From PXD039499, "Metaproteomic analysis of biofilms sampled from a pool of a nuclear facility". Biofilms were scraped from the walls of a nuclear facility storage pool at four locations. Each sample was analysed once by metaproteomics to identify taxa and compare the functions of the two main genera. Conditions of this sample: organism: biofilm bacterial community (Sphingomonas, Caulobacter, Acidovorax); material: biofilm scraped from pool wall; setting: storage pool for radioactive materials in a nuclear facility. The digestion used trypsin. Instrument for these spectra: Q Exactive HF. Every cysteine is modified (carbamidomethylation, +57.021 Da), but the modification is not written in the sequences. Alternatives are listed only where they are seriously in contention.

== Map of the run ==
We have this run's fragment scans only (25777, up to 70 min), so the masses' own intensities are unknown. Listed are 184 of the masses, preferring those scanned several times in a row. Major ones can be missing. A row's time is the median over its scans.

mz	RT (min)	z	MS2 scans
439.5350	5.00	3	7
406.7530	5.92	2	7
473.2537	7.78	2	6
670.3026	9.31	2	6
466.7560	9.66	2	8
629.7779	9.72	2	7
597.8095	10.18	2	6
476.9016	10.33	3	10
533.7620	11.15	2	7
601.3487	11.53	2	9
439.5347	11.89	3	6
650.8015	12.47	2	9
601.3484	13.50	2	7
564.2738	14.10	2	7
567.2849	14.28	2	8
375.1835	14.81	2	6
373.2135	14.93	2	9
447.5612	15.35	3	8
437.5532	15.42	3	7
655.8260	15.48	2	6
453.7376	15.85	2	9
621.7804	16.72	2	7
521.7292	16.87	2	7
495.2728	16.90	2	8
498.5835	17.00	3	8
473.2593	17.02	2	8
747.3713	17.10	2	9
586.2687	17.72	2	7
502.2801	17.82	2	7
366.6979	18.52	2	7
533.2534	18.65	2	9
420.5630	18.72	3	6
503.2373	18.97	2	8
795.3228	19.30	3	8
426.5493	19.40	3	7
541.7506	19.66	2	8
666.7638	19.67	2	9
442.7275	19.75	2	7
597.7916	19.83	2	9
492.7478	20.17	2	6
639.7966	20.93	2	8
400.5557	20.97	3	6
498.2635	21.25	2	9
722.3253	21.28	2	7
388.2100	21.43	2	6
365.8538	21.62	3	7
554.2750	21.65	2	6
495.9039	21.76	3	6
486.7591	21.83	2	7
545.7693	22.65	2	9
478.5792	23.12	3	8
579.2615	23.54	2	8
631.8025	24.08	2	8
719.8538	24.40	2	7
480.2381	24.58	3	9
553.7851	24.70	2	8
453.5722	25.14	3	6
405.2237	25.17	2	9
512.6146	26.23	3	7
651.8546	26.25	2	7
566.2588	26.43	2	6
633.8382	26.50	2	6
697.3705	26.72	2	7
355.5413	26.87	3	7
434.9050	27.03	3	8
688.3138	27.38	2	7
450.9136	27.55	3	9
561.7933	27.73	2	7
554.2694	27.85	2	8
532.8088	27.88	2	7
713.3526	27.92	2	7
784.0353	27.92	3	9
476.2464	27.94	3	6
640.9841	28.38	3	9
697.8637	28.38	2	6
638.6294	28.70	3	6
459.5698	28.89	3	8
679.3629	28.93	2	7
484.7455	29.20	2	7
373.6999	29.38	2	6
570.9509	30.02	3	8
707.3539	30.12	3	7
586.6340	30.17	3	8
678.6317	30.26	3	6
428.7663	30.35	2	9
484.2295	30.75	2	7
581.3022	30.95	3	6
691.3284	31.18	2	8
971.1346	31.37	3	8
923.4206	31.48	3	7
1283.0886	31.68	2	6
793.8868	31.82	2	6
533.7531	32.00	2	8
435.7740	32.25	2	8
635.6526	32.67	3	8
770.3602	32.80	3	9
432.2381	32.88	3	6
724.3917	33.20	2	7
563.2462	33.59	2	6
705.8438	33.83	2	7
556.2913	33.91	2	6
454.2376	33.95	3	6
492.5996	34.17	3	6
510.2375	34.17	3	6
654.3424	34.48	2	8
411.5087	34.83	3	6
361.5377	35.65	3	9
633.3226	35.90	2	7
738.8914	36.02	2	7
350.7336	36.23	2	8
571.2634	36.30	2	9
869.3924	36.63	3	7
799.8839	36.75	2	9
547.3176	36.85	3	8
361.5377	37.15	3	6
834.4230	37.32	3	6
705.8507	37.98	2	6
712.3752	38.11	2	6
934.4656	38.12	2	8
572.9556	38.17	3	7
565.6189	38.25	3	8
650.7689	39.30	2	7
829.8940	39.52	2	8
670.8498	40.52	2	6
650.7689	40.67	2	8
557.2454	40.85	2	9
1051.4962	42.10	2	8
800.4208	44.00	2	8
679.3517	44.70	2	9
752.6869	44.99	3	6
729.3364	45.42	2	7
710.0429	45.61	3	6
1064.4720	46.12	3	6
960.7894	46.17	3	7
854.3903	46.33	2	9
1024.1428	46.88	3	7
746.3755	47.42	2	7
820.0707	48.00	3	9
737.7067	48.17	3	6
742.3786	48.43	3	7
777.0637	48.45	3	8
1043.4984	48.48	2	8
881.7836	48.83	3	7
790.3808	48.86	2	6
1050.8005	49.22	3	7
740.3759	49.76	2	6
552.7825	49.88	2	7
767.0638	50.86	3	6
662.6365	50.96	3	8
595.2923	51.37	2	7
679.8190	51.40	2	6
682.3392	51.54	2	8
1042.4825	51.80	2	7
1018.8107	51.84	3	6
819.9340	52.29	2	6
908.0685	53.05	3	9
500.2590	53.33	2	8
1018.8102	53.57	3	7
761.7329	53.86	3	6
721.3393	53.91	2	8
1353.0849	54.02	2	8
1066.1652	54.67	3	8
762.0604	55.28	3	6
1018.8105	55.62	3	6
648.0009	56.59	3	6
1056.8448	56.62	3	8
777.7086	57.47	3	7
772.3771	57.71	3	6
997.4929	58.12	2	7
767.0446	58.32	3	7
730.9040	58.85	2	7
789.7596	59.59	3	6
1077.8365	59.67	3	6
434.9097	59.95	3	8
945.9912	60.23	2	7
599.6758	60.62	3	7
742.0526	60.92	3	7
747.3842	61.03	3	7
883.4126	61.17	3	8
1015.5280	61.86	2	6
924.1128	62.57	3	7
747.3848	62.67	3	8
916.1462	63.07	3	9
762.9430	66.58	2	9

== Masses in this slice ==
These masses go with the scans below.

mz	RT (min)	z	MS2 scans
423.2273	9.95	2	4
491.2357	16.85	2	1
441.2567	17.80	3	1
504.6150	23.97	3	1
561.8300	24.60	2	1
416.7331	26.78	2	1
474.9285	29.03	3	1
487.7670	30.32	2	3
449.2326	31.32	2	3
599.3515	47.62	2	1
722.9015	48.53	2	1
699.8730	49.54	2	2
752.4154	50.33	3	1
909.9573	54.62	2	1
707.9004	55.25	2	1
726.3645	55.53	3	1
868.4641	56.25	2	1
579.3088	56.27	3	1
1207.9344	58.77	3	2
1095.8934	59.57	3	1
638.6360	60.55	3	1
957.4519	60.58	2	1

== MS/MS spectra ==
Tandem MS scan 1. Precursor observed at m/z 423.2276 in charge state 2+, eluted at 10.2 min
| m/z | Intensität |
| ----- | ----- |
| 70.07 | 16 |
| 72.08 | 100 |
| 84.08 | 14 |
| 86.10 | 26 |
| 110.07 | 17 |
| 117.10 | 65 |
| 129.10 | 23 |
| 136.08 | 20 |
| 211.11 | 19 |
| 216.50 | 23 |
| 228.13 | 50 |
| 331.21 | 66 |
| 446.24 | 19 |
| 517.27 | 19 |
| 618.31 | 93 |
Fragment ions:
72.08: imm. V
618.31: y6
331.21: y3
228.13: b2
211.11: b2-NH3
517.27: y5
446.24: y4
Sequences that fit:
- VQTADGVR (99%)

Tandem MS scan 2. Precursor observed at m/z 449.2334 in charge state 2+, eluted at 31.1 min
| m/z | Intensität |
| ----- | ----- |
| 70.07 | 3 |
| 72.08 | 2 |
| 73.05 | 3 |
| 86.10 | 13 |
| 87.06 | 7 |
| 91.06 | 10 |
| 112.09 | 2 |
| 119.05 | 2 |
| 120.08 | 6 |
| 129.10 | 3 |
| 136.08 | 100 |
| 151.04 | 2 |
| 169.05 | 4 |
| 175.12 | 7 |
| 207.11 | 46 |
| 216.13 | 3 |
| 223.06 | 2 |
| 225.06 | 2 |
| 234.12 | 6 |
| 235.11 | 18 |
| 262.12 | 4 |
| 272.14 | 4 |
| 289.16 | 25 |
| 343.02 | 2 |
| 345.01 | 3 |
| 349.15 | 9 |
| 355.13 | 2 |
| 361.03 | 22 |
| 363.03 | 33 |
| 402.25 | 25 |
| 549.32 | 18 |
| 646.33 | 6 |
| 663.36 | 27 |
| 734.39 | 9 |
Fragment ions:
136.08: imm. Y
207.11: a2
663.36: y6
289.16: y3
402.25: y4
549.32: y5
235.11: b2
86.10: imm. L/I
734.39: y7
349.15: b3
87.06: imm. N
175.12: y1
234.12: int(NF-CO)
646.33: y6-NH3
120.08: imm. F
272.14: y3-NH3
262.12: int(NF)
112.09: imm. R-NH3
Sequences that fit:
- YANFIGGR (99%)

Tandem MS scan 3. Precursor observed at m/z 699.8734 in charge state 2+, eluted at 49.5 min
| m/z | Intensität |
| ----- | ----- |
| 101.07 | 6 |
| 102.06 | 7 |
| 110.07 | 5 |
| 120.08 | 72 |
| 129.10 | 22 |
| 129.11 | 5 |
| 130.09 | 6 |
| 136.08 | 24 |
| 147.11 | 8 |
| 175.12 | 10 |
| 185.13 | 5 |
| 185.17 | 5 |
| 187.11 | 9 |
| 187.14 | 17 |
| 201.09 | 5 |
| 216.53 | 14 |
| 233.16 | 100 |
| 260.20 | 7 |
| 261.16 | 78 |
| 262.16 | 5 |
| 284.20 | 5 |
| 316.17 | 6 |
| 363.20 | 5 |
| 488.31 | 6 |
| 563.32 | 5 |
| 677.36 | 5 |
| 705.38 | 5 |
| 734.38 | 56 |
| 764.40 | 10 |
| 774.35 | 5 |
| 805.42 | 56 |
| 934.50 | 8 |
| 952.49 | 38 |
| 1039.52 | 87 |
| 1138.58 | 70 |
Fragment ions:
233.16: a2
1039.52: y10
261.16: b2
120.08: imm. F
1138.58: y11
805.42: y8
734.38: y7
952.49: y9
175.12: y1
187.11: int(VS)
677.36: y6
563.32: y5
363.20: y3
129.11: imm. R
Sequences that fit:
- FIVSFAGNTVTSR (99%)

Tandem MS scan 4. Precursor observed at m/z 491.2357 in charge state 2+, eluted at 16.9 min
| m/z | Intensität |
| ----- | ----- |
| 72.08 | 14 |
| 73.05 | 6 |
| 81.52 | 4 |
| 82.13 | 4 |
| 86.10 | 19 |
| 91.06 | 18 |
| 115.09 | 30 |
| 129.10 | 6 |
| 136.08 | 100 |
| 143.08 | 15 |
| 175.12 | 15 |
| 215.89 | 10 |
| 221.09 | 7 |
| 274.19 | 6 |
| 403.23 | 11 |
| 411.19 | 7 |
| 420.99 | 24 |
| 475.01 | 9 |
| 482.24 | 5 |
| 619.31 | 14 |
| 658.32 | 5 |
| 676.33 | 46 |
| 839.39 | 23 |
Fragment ions:
136.08: imm. Y
676.33: y6
115.09: a2
839.39: y7
143.08: b2
175.12: y1
72.08: imm. V
619.31: y5
403.23: y3
221.09: int(YG)
411.19: y7-H2O++
274.19: y2
658.32: y6-H2O
482.24: prec-H2O++
Sequences that fit:
- AAYGTDEVR (99%)

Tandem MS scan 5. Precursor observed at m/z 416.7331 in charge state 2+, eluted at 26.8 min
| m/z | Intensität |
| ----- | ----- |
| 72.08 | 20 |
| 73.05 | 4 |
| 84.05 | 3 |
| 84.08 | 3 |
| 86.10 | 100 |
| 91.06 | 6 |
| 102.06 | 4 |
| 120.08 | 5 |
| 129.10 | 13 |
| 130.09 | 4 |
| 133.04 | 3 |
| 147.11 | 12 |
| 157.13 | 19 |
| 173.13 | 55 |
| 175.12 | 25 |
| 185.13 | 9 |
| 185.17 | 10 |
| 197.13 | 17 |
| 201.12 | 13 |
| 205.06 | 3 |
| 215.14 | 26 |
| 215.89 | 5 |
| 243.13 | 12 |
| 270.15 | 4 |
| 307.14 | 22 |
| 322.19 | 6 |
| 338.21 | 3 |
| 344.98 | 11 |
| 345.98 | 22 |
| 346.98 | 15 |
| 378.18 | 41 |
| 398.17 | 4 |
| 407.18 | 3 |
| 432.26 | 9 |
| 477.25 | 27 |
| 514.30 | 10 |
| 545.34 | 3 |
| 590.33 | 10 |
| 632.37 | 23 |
Fragment ions:
86.10: imm. L/I
378.18: y3
477.25: y4
215.14: a2
307.14: y2
72.08: imm. V
129.10: y1-H2O
243.13: b2
147.11: y1
590.33: y5
102.06: a1
130.09: y1-NH3
338.21: b3-H2O
133.04: imm. C(cam)
84.08: imm. K-NH3
84.05: imm. E-H2O
Sequences that fit:
- ELLVACK (99%)

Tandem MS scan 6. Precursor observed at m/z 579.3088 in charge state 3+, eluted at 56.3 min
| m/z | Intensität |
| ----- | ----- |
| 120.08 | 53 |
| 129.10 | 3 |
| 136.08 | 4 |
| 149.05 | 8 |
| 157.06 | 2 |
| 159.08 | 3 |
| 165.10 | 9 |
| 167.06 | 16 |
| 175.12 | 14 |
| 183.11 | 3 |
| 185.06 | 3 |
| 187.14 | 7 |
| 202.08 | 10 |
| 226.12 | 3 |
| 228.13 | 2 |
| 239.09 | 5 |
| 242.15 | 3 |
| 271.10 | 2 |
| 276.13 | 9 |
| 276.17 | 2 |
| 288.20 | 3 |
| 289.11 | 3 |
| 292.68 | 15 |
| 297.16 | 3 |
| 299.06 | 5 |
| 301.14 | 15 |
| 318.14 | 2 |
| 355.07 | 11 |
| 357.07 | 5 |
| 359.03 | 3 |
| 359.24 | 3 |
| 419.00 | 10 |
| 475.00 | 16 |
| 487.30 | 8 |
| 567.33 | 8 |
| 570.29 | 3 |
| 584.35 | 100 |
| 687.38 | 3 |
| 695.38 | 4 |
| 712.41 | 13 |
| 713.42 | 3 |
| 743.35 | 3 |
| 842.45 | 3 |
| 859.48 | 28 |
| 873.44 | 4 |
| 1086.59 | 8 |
Fragment ions:
584.35: y5
120.08: imm. F
859.48: y7
292.68: y5++
175.12: y1
712.41: y6
202.08: b2
276.13: int(FQ)
567.33: y5-NH3
487.30: y4
695.38: y6-NH3
359.24: y3
289.11: b3
842.45: y7-NH3
288.20: y2
226.12: int(QP)
297.16: int(PQA)
242.15: int(IGA)
185.06: b2-NH3
271.10: b3-H2O
228.13: int(GAV)
Sequences that fit:
- SNSFTIGAVFQPQAIR (99%)

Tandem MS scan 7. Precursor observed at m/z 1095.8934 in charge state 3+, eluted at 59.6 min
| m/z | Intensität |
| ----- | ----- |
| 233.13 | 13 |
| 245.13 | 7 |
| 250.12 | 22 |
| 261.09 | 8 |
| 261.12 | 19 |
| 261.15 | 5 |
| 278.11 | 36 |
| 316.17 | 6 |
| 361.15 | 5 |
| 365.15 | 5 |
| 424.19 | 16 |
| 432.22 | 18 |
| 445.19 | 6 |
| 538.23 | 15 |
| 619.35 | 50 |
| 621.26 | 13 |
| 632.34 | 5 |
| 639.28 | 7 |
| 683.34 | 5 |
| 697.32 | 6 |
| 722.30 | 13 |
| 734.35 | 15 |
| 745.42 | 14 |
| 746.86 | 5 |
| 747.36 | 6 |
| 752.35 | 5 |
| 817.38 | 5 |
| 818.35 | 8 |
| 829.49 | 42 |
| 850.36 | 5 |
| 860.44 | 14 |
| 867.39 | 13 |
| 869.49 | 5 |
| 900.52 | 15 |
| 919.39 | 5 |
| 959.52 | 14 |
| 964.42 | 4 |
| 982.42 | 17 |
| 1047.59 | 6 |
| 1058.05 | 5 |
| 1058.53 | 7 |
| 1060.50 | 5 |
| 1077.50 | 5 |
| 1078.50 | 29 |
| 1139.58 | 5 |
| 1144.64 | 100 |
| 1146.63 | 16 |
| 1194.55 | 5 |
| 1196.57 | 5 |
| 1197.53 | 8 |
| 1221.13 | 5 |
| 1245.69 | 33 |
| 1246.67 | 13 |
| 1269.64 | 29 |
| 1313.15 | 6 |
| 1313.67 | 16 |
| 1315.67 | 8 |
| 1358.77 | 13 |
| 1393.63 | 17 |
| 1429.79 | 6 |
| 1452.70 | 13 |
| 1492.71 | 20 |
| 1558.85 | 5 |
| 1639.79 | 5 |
Fragment ions:
1144.64: y10
619.35: y5
829.49: y7
1245.69: y11
1492.71: b17
1393.63: b16
900.52: y8
1358.77: y12
1197.53: b14
697.32: b16++
316.17: int(PFA)
1429.79: y13
1047.59: y9
746.86: b17++
1558.85: y14
1639.79: b18
Sequences that fit:
- TFSTPHGGGGPGSGPVVFSEALTPFAPLPFVEK with an M+1 precursor (90%)

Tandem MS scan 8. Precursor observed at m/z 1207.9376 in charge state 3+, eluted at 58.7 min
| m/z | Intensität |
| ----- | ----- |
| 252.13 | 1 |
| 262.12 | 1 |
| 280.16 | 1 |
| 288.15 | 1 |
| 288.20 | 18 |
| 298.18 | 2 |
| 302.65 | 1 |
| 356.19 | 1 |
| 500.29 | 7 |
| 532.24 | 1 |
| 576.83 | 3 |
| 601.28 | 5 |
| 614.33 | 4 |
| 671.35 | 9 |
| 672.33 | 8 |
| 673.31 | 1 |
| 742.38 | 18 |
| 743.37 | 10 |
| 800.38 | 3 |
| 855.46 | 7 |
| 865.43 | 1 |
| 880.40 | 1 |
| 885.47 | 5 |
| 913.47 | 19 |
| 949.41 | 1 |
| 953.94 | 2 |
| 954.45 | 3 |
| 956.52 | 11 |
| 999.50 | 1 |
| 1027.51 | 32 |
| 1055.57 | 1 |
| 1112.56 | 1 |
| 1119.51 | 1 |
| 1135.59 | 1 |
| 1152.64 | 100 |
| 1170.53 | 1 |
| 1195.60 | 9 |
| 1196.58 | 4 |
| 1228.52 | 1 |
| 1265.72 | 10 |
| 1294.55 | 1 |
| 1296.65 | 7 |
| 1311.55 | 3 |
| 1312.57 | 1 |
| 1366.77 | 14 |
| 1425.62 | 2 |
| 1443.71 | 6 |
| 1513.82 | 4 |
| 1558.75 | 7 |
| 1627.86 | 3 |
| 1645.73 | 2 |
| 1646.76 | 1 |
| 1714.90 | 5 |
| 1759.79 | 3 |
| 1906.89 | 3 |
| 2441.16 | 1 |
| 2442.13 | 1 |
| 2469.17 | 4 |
Fragment ions:
1152.64: y11
1027.51: b10
913.47: b9
288.20: y2
742.38: y7
1366.77: y13
956.52: y9
743.37: b7
1265.72: y12
671.35: y6
1195.60: b12
672.33: b6
500.29: y4
1558.75: b15
1296.65: b13
855.46: y8
1443.71: b14
1714.90: y16
601.28: b5
885.47: a9
1513.82: y14
2469.17: b23
614.33: y5
1627.86: y15
954.45: b18++ M+1
800.38: b8
576.83: y11++
1906.89: b18
298.18: int(PVT)
953.94: b18++
1119.51: b21-NH3++
1055.57: y10
532.24: int(PATFD)
2441.16: a23
280.16: int(PVT-H2O)
356.19: int(AGIN)
262.12: int(NF)
Sequences that fit:
- RANCVAAGINPATFDSNFSNFTIPVTIAGNPDLR with an M+1 precursor (99%)

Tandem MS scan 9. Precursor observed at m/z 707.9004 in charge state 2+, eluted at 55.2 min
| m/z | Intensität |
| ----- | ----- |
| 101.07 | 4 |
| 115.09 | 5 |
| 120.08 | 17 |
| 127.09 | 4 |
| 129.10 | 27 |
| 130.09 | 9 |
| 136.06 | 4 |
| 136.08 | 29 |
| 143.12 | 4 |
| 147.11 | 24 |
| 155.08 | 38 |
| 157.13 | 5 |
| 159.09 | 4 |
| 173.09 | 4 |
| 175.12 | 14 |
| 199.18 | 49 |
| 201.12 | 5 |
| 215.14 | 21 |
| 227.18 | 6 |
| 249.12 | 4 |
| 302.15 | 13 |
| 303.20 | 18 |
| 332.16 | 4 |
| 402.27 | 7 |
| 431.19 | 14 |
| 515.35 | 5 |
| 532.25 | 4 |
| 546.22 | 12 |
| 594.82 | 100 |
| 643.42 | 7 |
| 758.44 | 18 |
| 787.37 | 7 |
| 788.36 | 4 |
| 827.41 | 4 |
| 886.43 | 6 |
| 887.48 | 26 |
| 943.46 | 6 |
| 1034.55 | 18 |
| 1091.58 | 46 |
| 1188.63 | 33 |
Fragment ions:
594.82: y11++
199.18: a2
1091.58: y10
155.08: int(PG)
1188.63: y11
129.10: y1-H2O
887.48: y8
147.11: y1
303.20: y3
758.44: y7
1034.55: y9
120.08: imm. F
431.19: int(PGFE)
302.15: int(PGF)
546.22: int(PGFED)
130.09: y1-NH3
402.27: y4
643.42: y6
227.18: b2
515.35: y5
127.09: int(PG-CO)
101.07: imm. Q
Sequences that fit:
- LIPGFEDQLVGVK (99%)

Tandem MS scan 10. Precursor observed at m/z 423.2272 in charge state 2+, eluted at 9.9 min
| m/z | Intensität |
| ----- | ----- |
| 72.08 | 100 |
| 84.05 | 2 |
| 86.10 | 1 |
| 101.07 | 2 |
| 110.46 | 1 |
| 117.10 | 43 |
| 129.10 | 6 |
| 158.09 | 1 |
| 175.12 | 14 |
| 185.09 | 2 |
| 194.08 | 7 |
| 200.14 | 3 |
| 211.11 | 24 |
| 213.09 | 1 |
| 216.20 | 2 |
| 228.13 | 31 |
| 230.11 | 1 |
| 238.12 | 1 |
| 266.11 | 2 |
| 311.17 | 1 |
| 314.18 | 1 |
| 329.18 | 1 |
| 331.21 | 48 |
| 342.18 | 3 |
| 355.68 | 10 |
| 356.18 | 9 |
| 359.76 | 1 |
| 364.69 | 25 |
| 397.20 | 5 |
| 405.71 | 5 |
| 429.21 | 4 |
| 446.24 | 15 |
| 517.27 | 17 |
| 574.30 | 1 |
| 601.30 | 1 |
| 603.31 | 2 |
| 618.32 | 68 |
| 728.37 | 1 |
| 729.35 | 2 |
The same precursor as scan 1 and at about the same time. Recurring here: scan 1's b2, y3, y4, y5 and y6.
Fragment ions:
72.08: imm. V
618.32: y6
331.21: y3
228.13: b2
364.69: y7-H2O++
211.11: b2-NH3
517.27: y5
446.24: y4
175.12: y1
429.21: y4-NH3
200.14: a2
729.35: y7-NH3
84.05: imm. Q-NH3
101.07: imm. Q
601.30: y6-NH3
728.37: y7-H2O
158.09: y1-NH3
329.18: b3
311.17: b3-H2O
230.11: int(QT)
314.18: y3-NH3
Sequences that fit:
- VQTADGVR (99%)

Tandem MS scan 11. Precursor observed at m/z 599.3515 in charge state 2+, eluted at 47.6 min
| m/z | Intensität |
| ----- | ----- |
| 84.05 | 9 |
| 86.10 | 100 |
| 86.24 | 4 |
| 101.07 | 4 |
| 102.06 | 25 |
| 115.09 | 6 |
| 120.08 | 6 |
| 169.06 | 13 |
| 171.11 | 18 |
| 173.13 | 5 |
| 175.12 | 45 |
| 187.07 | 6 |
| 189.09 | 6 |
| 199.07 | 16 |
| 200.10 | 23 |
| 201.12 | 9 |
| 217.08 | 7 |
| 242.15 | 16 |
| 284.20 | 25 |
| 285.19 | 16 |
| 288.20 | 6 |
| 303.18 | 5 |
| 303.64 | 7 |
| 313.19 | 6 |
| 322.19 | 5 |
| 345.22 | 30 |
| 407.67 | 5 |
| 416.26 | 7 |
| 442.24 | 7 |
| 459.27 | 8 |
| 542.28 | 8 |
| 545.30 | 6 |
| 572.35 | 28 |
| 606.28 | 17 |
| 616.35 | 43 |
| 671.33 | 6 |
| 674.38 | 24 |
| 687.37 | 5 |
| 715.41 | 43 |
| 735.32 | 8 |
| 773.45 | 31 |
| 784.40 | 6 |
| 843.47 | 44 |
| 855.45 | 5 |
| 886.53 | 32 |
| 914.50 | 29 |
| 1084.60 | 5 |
Fragment ions:
86.10: imm. L/I
175.12: y1
843.47: y8
616.35: y6
715.41: y7
914.50: y9
102.06: imm. E
284.20: b3
200.10: int(AQ)
171.11: b2
242.15: int(GLA)
84.05: imm. E-H2O
416.26: y4
313.19: int(LAQ)
545.30: y5
303.18: y3
1084.60: y11
101.07: imm. Q
Sequences that fit:
- LGLAQVAEIGAR (99%)

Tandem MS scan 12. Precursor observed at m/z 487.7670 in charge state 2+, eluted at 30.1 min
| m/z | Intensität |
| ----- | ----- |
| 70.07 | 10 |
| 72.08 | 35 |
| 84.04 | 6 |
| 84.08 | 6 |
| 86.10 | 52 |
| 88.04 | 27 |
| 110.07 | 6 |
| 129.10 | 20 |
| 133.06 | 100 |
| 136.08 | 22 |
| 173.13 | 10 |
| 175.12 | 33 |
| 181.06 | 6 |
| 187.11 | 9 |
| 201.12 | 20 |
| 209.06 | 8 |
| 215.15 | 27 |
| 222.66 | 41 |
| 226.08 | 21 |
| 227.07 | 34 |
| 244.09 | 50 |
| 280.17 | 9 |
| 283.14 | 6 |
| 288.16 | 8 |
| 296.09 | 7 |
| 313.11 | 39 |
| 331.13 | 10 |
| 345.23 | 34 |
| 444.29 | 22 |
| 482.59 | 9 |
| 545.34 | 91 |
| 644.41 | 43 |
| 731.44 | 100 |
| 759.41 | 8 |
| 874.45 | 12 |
Fragment ions:
731.44: y7
545.34: y5
86.10: imm. L/I
244.09: b2
644.41: y6
313.11: b3-H2O
72.08: imm. V
345.23: y3
227.07: b2-NH3
175.12: y1
88.04: a1
444.29: y4
226.08: b2-H2O
201.12: int(VT)
331.13: b3
173.13: int(VT-CO)
187.11: int(SV)
288.16: int(SVT)
84.04: imm. Q-NH3
Sequences that fit:
- DQSVTVGLR (99%)

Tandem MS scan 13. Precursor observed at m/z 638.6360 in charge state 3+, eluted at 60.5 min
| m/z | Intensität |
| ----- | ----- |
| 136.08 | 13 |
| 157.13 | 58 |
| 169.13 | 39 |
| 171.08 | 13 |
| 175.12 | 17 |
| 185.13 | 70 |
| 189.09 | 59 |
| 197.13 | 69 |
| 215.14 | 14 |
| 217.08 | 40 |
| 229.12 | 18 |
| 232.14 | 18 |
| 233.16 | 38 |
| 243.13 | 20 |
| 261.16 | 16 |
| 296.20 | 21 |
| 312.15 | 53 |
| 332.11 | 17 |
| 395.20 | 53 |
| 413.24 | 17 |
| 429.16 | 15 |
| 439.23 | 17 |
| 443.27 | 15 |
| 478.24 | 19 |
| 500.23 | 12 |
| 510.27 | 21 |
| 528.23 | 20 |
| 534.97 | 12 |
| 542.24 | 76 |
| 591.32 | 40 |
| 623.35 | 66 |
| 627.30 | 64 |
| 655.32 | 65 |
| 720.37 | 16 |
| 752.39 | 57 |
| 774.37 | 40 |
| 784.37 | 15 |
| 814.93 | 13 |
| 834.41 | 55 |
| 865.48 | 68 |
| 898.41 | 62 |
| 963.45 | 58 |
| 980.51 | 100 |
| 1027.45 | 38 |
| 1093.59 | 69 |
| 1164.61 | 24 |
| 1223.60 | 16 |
Fragment ions:
542.24: y4
655.32: y5
627.30: b6
898.41: y7
189.09: a2
963.45: y8-CH4SO
834.41: y7-CH4SO
312.15: int(DPV)
395.20: y3
591.32: y5-CH4SO
774.37: b7
217.08: b2
1027.45: y8
296.20: int(PVV)
528.23: b5
478.24: y4-CH4SO
232.14: y2
175.12: y1
332.11: b3
1223.60: y10-CH4SO
720.37: y6-CH4SO
784.37: y6
429.16: b4
136.08: imm. Y
500.23: a5
Sequences that fit:
- SEDPVVFLENELM(+15.99)YGR (99%)
Likely interfering peptide: LALDIEIATYR (2+), giving b2 185.13, b4 413.24, y3 439.23, y4 510.27, y5 623.35, y6 752.39, y9 1093.59

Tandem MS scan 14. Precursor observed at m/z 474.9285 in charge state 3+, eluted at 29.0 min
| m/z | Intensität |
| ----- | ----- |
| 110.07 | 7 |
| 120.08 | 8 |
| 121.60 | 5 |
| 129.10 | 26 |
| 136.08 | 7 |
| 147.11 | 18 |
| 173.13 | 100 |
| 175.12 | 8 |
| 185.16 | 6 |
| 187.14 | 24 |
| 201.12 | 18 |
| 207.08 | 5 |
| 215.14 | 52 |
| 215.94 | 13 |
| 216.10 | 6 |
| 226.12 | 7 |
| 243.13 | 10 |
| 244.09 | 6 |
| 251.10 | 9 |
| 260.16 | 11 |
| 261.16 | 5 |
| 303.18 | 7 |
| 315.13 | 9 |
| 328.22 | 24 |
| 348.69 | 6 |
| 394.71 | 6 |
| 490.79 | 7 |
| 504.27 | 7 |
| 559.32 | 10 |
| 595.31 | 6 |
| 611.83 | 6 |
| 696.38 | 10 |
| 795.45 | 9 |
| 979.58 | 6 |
Fragment ions:
173.13: a2
129.10: y1-H2O
147.11: y1
201.12: b2
696.38: y7
559.32: y6
795.45: y8
315.13: int(NEA)
110.07: imm. H
611.83: y12++
244.09: int(NE)
979.58: y10
348.69: y7++
216.10: int(NE-CO)
261.16: y2
Sequences that fit:
- SLNEALVHGGIANK (99%)

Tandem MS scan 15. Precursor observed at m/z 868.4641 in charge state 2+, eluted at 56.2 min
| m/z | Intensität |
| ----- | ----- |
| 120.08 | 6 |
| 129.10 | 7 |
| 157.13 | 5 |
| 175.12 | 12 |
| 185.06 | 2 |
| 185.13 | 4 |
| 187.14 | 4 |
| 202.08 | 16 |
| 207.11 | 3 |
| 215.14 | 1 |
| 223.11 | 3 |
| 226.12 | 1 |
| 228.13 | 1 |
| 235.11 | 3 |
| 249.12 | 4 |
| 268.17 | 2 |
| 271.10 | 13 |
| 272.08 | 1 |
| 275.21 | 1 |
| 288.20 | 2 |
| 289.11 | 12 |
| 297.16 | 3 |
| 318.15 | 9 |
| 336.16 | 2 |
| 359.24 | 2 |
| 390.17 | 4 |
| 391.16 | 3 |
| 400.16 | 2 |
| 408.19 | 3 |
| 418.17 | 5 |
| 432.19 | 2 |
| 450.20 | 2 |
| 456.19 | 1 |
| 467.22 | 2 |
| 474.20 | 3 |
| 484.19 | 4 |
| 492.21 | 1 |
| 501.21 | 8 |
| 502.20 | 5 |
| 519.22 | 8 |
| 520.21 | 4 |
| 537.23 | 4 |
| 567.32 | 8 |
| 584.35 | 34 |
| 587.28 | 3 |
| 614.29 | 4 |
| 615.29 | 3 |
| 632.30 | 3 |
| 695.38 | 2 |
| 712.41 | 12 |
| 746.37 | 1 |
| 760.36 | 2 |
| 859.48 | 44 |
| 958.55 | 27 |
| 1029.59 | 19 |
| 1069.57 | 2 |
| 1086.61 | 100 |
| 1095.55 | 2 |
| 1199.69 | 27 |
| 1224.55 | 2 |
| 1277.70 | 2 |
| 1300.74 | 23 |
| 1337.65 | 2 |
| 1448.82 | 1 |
Same neutral mass as scan 6, in a different charge state and at about the same time. Shared peaks include that scan's b2, b3, y1, y2, y3, y5, y6 and y7.
Fragment ions:
1086.61: y10
859.48: y7
584.35: y5
958.55: y8
1199.69: y11
1300.74: y12
1029.59: y9
202.08: b2
271.10: b3-H2O
175.12: y1
712.41: y6
289.11: b3
318.15: int(SFT-H2O)
567.32: y5-NH3
519.22: b5-H2O
120.08: imm. F
157.13: int(AI-CO)
418.17: b4-H2O
185.13: int(AI)
537.23: b5
249.12: int(FT)
187.14: int(TI-CO)
207.11: int(SF-CO)
297.16: int(PQA)
632.30: b6-H2O
235.11: int(SF)
336.16: int(SFT)
695.38: y6-NH3
359.24: y3
1069.57: y10-NH3
288.20: y2
760.36: b8-H2O
450.20: int(NSFT)
185.06: b2-NH3
226.12: int(QP)
272.08: b3-NH3
215.14: int(TI)
228.13: int(GAV)
Sequences that fit:
- SNSFTIGAVFQPQAIR (99%)

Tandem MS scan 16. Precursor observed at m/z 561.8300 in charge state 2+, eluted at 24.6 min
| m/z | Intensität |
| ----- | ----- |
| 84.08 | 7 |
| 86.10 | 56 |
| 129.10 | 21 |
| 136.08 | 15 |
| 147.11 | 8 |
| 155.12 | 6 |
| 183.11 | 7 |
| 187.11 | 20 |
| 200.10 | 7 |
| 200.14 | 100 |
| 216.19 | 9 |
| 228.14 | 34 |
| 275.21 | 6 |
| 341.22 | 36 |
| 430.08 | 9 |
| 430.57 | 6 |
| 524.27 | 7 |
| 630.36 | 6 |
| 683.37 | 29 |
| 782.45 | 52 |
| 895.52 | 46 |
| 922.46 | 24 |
Fragment ions:
200.14: a2
86.10: imm. L/I
782.45: y7
895.52: y8
341.22: b3
228.14: b2
683.37: y6
129.10: y1-H2O
187.11: int(VS)
136.08: imm. Y
147.11: y1
84.08: imm. K-NH3
275.21: y2
Sequences that fit:
- NLLVSYSAKK (99%)

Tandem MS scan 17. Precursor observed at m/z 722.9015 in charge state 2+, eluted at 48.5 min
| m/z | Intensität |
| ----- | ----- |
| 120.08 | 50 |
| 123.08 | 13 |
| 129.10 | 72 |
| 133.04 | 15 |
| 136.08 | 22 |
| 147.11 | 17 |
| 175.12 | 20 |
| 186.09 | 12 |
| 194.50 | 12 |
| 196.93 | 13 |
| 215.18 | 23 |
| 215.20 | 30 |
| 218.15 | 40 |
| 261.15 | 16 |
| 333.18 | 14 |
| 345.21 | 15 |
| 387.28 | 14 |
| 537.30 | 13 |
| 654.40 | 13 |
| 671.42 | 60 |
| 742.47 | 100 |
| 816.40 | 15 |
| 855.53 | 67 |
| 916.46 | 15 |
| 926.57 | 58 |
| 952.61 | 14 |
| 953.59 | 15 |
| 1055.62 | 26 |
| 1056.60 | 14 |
Fragment ions:
742.47: y7
855.53: y8
671.42: y6
926.57: y9
120.08: imm. F
1055.62: y10
175.12: y1
387.28: y3
654.40: y6-NH3
186.09: int(GQ)
Sequences that fit:
- FGGQEAIAGNILVR (99%)

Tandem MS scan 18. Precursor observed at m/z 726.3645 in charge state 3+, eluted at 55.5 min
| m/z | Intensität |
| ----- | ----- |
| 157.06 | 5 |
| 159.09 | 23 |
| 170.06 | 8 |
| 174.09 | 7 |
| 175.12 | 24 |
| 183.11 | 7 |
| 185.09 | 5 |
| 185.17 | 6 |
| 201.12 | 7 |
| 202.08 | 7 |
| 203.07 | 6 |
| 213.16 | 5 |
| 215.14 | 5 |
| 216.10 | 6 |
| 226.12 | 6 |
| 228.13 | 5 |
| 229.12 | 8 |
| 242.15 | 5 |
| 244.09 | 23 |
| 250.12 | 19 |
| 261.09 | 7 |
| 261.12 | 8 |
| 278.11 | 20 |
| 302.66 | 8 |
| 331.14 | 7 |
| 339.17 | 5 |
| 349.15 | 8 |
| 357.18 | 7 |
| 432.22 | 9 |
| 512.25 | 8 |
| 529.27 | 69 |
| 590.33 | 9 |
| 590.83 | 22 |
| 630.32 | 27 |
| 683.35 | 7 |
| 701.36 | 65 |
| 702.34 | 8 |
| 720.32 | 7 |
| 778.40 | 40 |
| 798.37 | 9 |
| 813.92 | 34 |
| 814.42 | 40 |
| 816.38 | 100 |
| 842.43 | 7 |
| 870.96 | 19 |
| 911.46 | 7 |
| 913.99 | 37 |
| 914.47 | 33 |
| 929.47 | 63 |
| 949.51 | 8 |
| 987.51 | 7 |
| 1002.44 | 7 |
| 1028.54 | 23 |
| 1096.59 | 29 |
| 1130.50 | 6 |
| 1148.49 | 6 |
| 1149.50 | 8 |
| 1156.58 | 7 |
Fragment ions:
778.40: y14++
913.99: y17++
813.92: y15++
175.12: y1
590.83: y10++ M+1
590.33: y10++
349.15: b3
202.08: b2
331.14: b3-H2O
174.09: a2
987.51: y18++
Sequences that fit:
- NSFSLAGGFDYAATDRLTLR with an M+2 precursor (90%)

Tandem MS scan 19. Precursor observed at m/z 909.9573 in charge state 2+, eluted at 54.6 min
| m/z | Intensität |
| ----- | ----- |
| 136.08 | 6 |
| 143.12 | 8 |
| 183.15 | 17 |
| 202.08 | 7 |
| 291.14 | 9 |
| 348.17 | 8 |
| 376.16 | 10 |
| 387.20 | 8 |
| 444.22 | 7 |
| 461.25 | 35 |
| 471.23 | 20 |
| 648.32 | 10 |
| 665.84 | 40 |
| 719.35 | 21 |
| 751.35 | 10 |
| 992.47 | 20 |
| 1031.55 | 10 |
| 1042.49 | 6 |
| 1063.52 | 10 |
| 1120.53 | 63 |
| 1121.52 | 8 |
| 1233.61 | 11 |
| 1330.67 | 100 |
Fragment ions:
1330.67: y13
1120.53: y11
665.84: y13++
719.35: y7
471.23: b6-H2O
992.47: y9
1233.61: y12
1063.52: y10
648.32: y6
143.12: a2
Sequences that fit:
- GIGGGFPLGACLATEEAAK (90%)

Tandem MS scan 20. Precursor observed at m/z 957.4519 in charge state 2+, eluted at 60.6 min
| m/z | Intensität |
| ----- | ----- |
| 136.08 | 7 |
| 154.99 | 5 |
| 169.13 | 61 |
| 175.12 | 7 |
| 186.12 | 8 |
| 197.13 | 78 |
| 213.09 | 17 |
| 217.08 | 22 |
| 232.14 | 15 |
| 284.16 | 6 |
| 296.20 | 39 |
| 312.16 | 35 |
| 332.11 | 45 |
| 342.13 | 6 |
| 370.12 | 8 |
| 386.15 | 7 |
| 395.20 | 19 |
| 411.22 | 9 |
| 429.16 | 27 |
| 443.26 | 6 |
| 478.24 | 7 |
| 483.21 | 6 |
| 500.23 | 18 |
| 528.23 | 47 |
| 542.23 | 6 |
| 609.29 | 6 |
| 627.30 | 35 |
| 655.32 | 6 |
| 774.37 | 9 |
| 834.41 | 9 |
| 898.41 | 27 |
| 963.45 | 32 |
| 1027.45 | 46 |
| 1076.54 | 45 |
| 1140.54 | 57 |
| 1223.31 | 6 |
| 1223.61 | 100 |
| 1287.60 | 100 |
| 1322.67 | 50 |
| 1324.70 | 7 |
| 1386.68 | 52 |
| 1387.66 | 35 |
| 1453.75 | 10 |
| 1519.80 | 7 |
The same neutral mass as scan 13, in a different charge state and at about the same time. Shared peaks include that scan's b7, y1, y2, y3, y4, y5, y7 and y8.
Fragment ions:
1223.61: y10-CH4SO
1287.60: y10
197.13: int(PV)
169.13: int(PV-CO)
1140.54: y9
1386.68: y11
1322.67: y11-CH4SO
528.23: b5
1027.45: y8
332.11: b3
1076.54: y9-CH4SO
296.20: int(PVV)
627.30: b6
312.16: int(DPV)
963.45: y8-CH4SO
429.16: b4
898.41: y7
217.08: b2
395.20: y3
500.23: a5
213.09: int(DP)
232.14: y2
411.22: int(DPVV)
774.37: b7
834.41: y7-CH4SO
175.12: y1
136.08: imm. Y
478.24: y4-CH4SO
443.26: int(PVVF)
609.29: b6-H2O
655.32: y5
342.13: int(EDP)
542.23: y4
Sequences that fit:
- SEDPVVFLENELM(+15.99)YGR (99%)

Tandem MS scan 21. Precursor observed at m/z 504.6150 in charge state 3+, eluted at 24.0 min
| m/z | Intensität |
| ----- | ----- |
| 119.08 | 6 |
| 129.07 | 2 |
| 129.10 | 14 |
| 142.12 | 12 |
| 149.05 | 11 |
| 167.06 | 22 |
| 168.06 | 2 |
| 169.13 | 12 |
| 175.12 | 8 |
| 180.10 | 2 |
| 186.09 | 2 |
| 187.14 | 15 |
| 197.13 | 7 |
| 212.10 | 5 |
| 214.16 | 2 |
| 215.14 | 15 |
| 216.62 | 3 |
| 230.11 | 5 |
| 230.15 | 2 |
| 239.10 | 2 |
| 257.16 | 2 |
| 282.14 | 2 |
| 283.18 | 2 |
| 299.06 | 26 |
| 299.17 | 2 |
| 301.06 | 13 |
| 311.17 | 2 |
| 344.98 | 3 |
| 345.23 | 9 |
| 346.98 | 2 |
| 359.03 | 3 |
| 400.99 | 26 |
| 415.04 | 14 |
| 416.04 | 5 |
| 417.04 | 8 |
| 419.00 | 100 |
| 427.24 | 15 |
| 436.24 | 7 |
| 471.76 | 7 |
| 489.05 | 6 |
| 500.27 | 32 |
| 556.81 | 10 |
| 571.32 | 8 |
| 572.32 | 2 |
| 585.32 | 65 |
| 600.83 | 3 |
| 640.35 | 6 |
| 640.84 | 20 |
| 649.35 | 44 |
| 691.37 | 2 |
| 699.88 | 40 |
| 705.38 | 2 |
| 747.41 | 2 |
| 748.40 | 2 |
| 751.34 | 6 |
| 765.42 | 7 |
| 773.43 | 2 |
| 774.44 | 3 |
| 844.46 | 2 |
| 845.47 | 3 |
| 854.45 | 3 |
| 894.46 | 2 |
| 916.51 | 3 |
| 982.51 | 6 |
Fragment ions:
585.32: y12++
649.35: y13++
699.88: y14++
500.27: y10++
215.14: b2
187.14: a2
427.24: y8-H2O++
556.81: y11++
345.23: y3
175.12: y1
571.32: y5
471.76: y9++
436.24: y8++
197.13: b2-H2O
640.35: y13-H2O++
982.51: y10-NH3
230.11: int(TQ)
854.45: y8-NH3
186.09: int(QG)
691.37: y14-NH3++
129.07: int(GA)
299.17: int(QGL)
Sequences that fit:
- ITQGLGAGSRPEIGR (99%)
Likely interfering peptide: GGPVAGGVAAAGDRLNK (3+), giving b3 212.10, b4 311.17, y7 773.43, y8 844.46

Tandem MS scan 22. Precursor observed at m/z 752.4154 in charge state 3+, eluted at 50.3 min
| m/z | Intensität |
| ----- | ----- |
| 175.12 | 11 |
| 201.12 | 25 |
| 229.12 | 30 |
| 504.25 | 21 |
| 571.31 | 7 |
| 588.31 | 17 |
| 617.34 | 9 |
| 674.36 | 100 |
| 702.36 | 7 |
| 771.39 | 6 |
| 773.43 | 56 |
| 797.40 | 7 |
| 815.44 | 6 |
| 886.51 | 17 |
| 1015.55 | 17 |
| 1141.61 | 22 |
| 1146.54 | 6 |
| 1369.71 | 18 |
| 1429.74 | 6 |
Fragment ions:
674.36: y6
773.43: y7
229.12: b2
201.12: a2
1141.61: b11
504.25: y4
1369.71: b13
1015.55: y9
886.51: y8
175.12: y1
617.34: y5
571.31: b11++
1429.74: y13
Sequences that fit:
- VETGIVKVGEEVEIVGINNTR (99%)

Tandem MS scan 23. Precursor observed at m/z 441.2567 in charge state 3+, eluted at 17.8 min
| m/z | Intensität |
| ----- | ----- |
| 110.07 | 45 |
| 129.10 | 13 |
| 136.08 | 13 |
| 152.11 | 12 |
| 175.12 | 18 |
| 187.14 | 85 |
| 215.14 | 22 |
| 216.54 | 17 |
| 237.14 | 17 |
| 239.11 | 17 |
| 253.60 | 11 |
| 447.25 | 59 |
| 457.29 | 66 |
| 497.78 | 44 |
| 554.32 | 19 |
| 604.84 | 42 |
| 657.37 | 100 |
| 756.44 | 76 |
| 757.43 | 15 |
Fragment ions:
657.37: y6
187.14: a2
756.44: y7
457.29: y4
447.25: y8++
110.07: imm. H
497.78: y9++
604.84: y11++
215.14: b2
554.32: y10++
175.12: y1
239.11: int(TH)
237.14: int(HV)
Sequences that fit:
- LTITHVAEPGKR (99%)

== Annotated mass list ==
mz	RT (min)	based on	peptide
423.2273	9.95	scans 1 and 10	VQTADGVR
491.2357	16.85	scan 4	AAYGTDEVR
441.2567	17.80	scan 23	LTITHVAEPGKR
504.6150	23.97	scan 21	ITQGLGAGSRPEIGR
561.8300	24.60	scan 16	NLLVSYSAKK
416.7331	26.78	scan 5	ELLVACK
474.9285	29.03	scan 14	SLNEALVHGGIANK
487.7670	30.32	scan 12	DQSVTVGLR
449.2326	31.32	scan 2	YANFIGGR
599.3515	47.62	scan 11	LGLAQVAEIGAR
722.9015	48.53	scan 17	FGGQEAIAGNILVR
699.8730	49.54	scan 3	FIVSFAGNTVTSR
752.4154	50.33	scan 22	VETGIVKVGEEVEIVGINNTR
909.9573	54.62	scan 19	GIGGGFPLGACLATEEAAK
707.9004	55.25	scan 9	LIPGFEDQLVGVK
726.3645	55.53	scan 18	NSFSLAGGFDYAATDRLTLR with an M+2 precursor
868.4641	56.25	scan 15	SNSFTIGAVFQPQAIR
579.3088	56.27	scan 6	SNSFTIGAVFQPQAIR
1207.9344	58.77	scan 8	RANCVAAGINPATFDSNFSNFTIPVTIAGNPDLR with an M+1 precursor
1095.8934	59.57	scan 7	TFSTPHGGGGPGSGPVVFSEALTPFAPLPFVEK with an M+1 precursor
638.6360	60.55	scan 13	SEDPVVFLENELM(+15.99)YGR
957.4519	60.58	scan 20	SEDPVVFLENELM(+15.99)YGR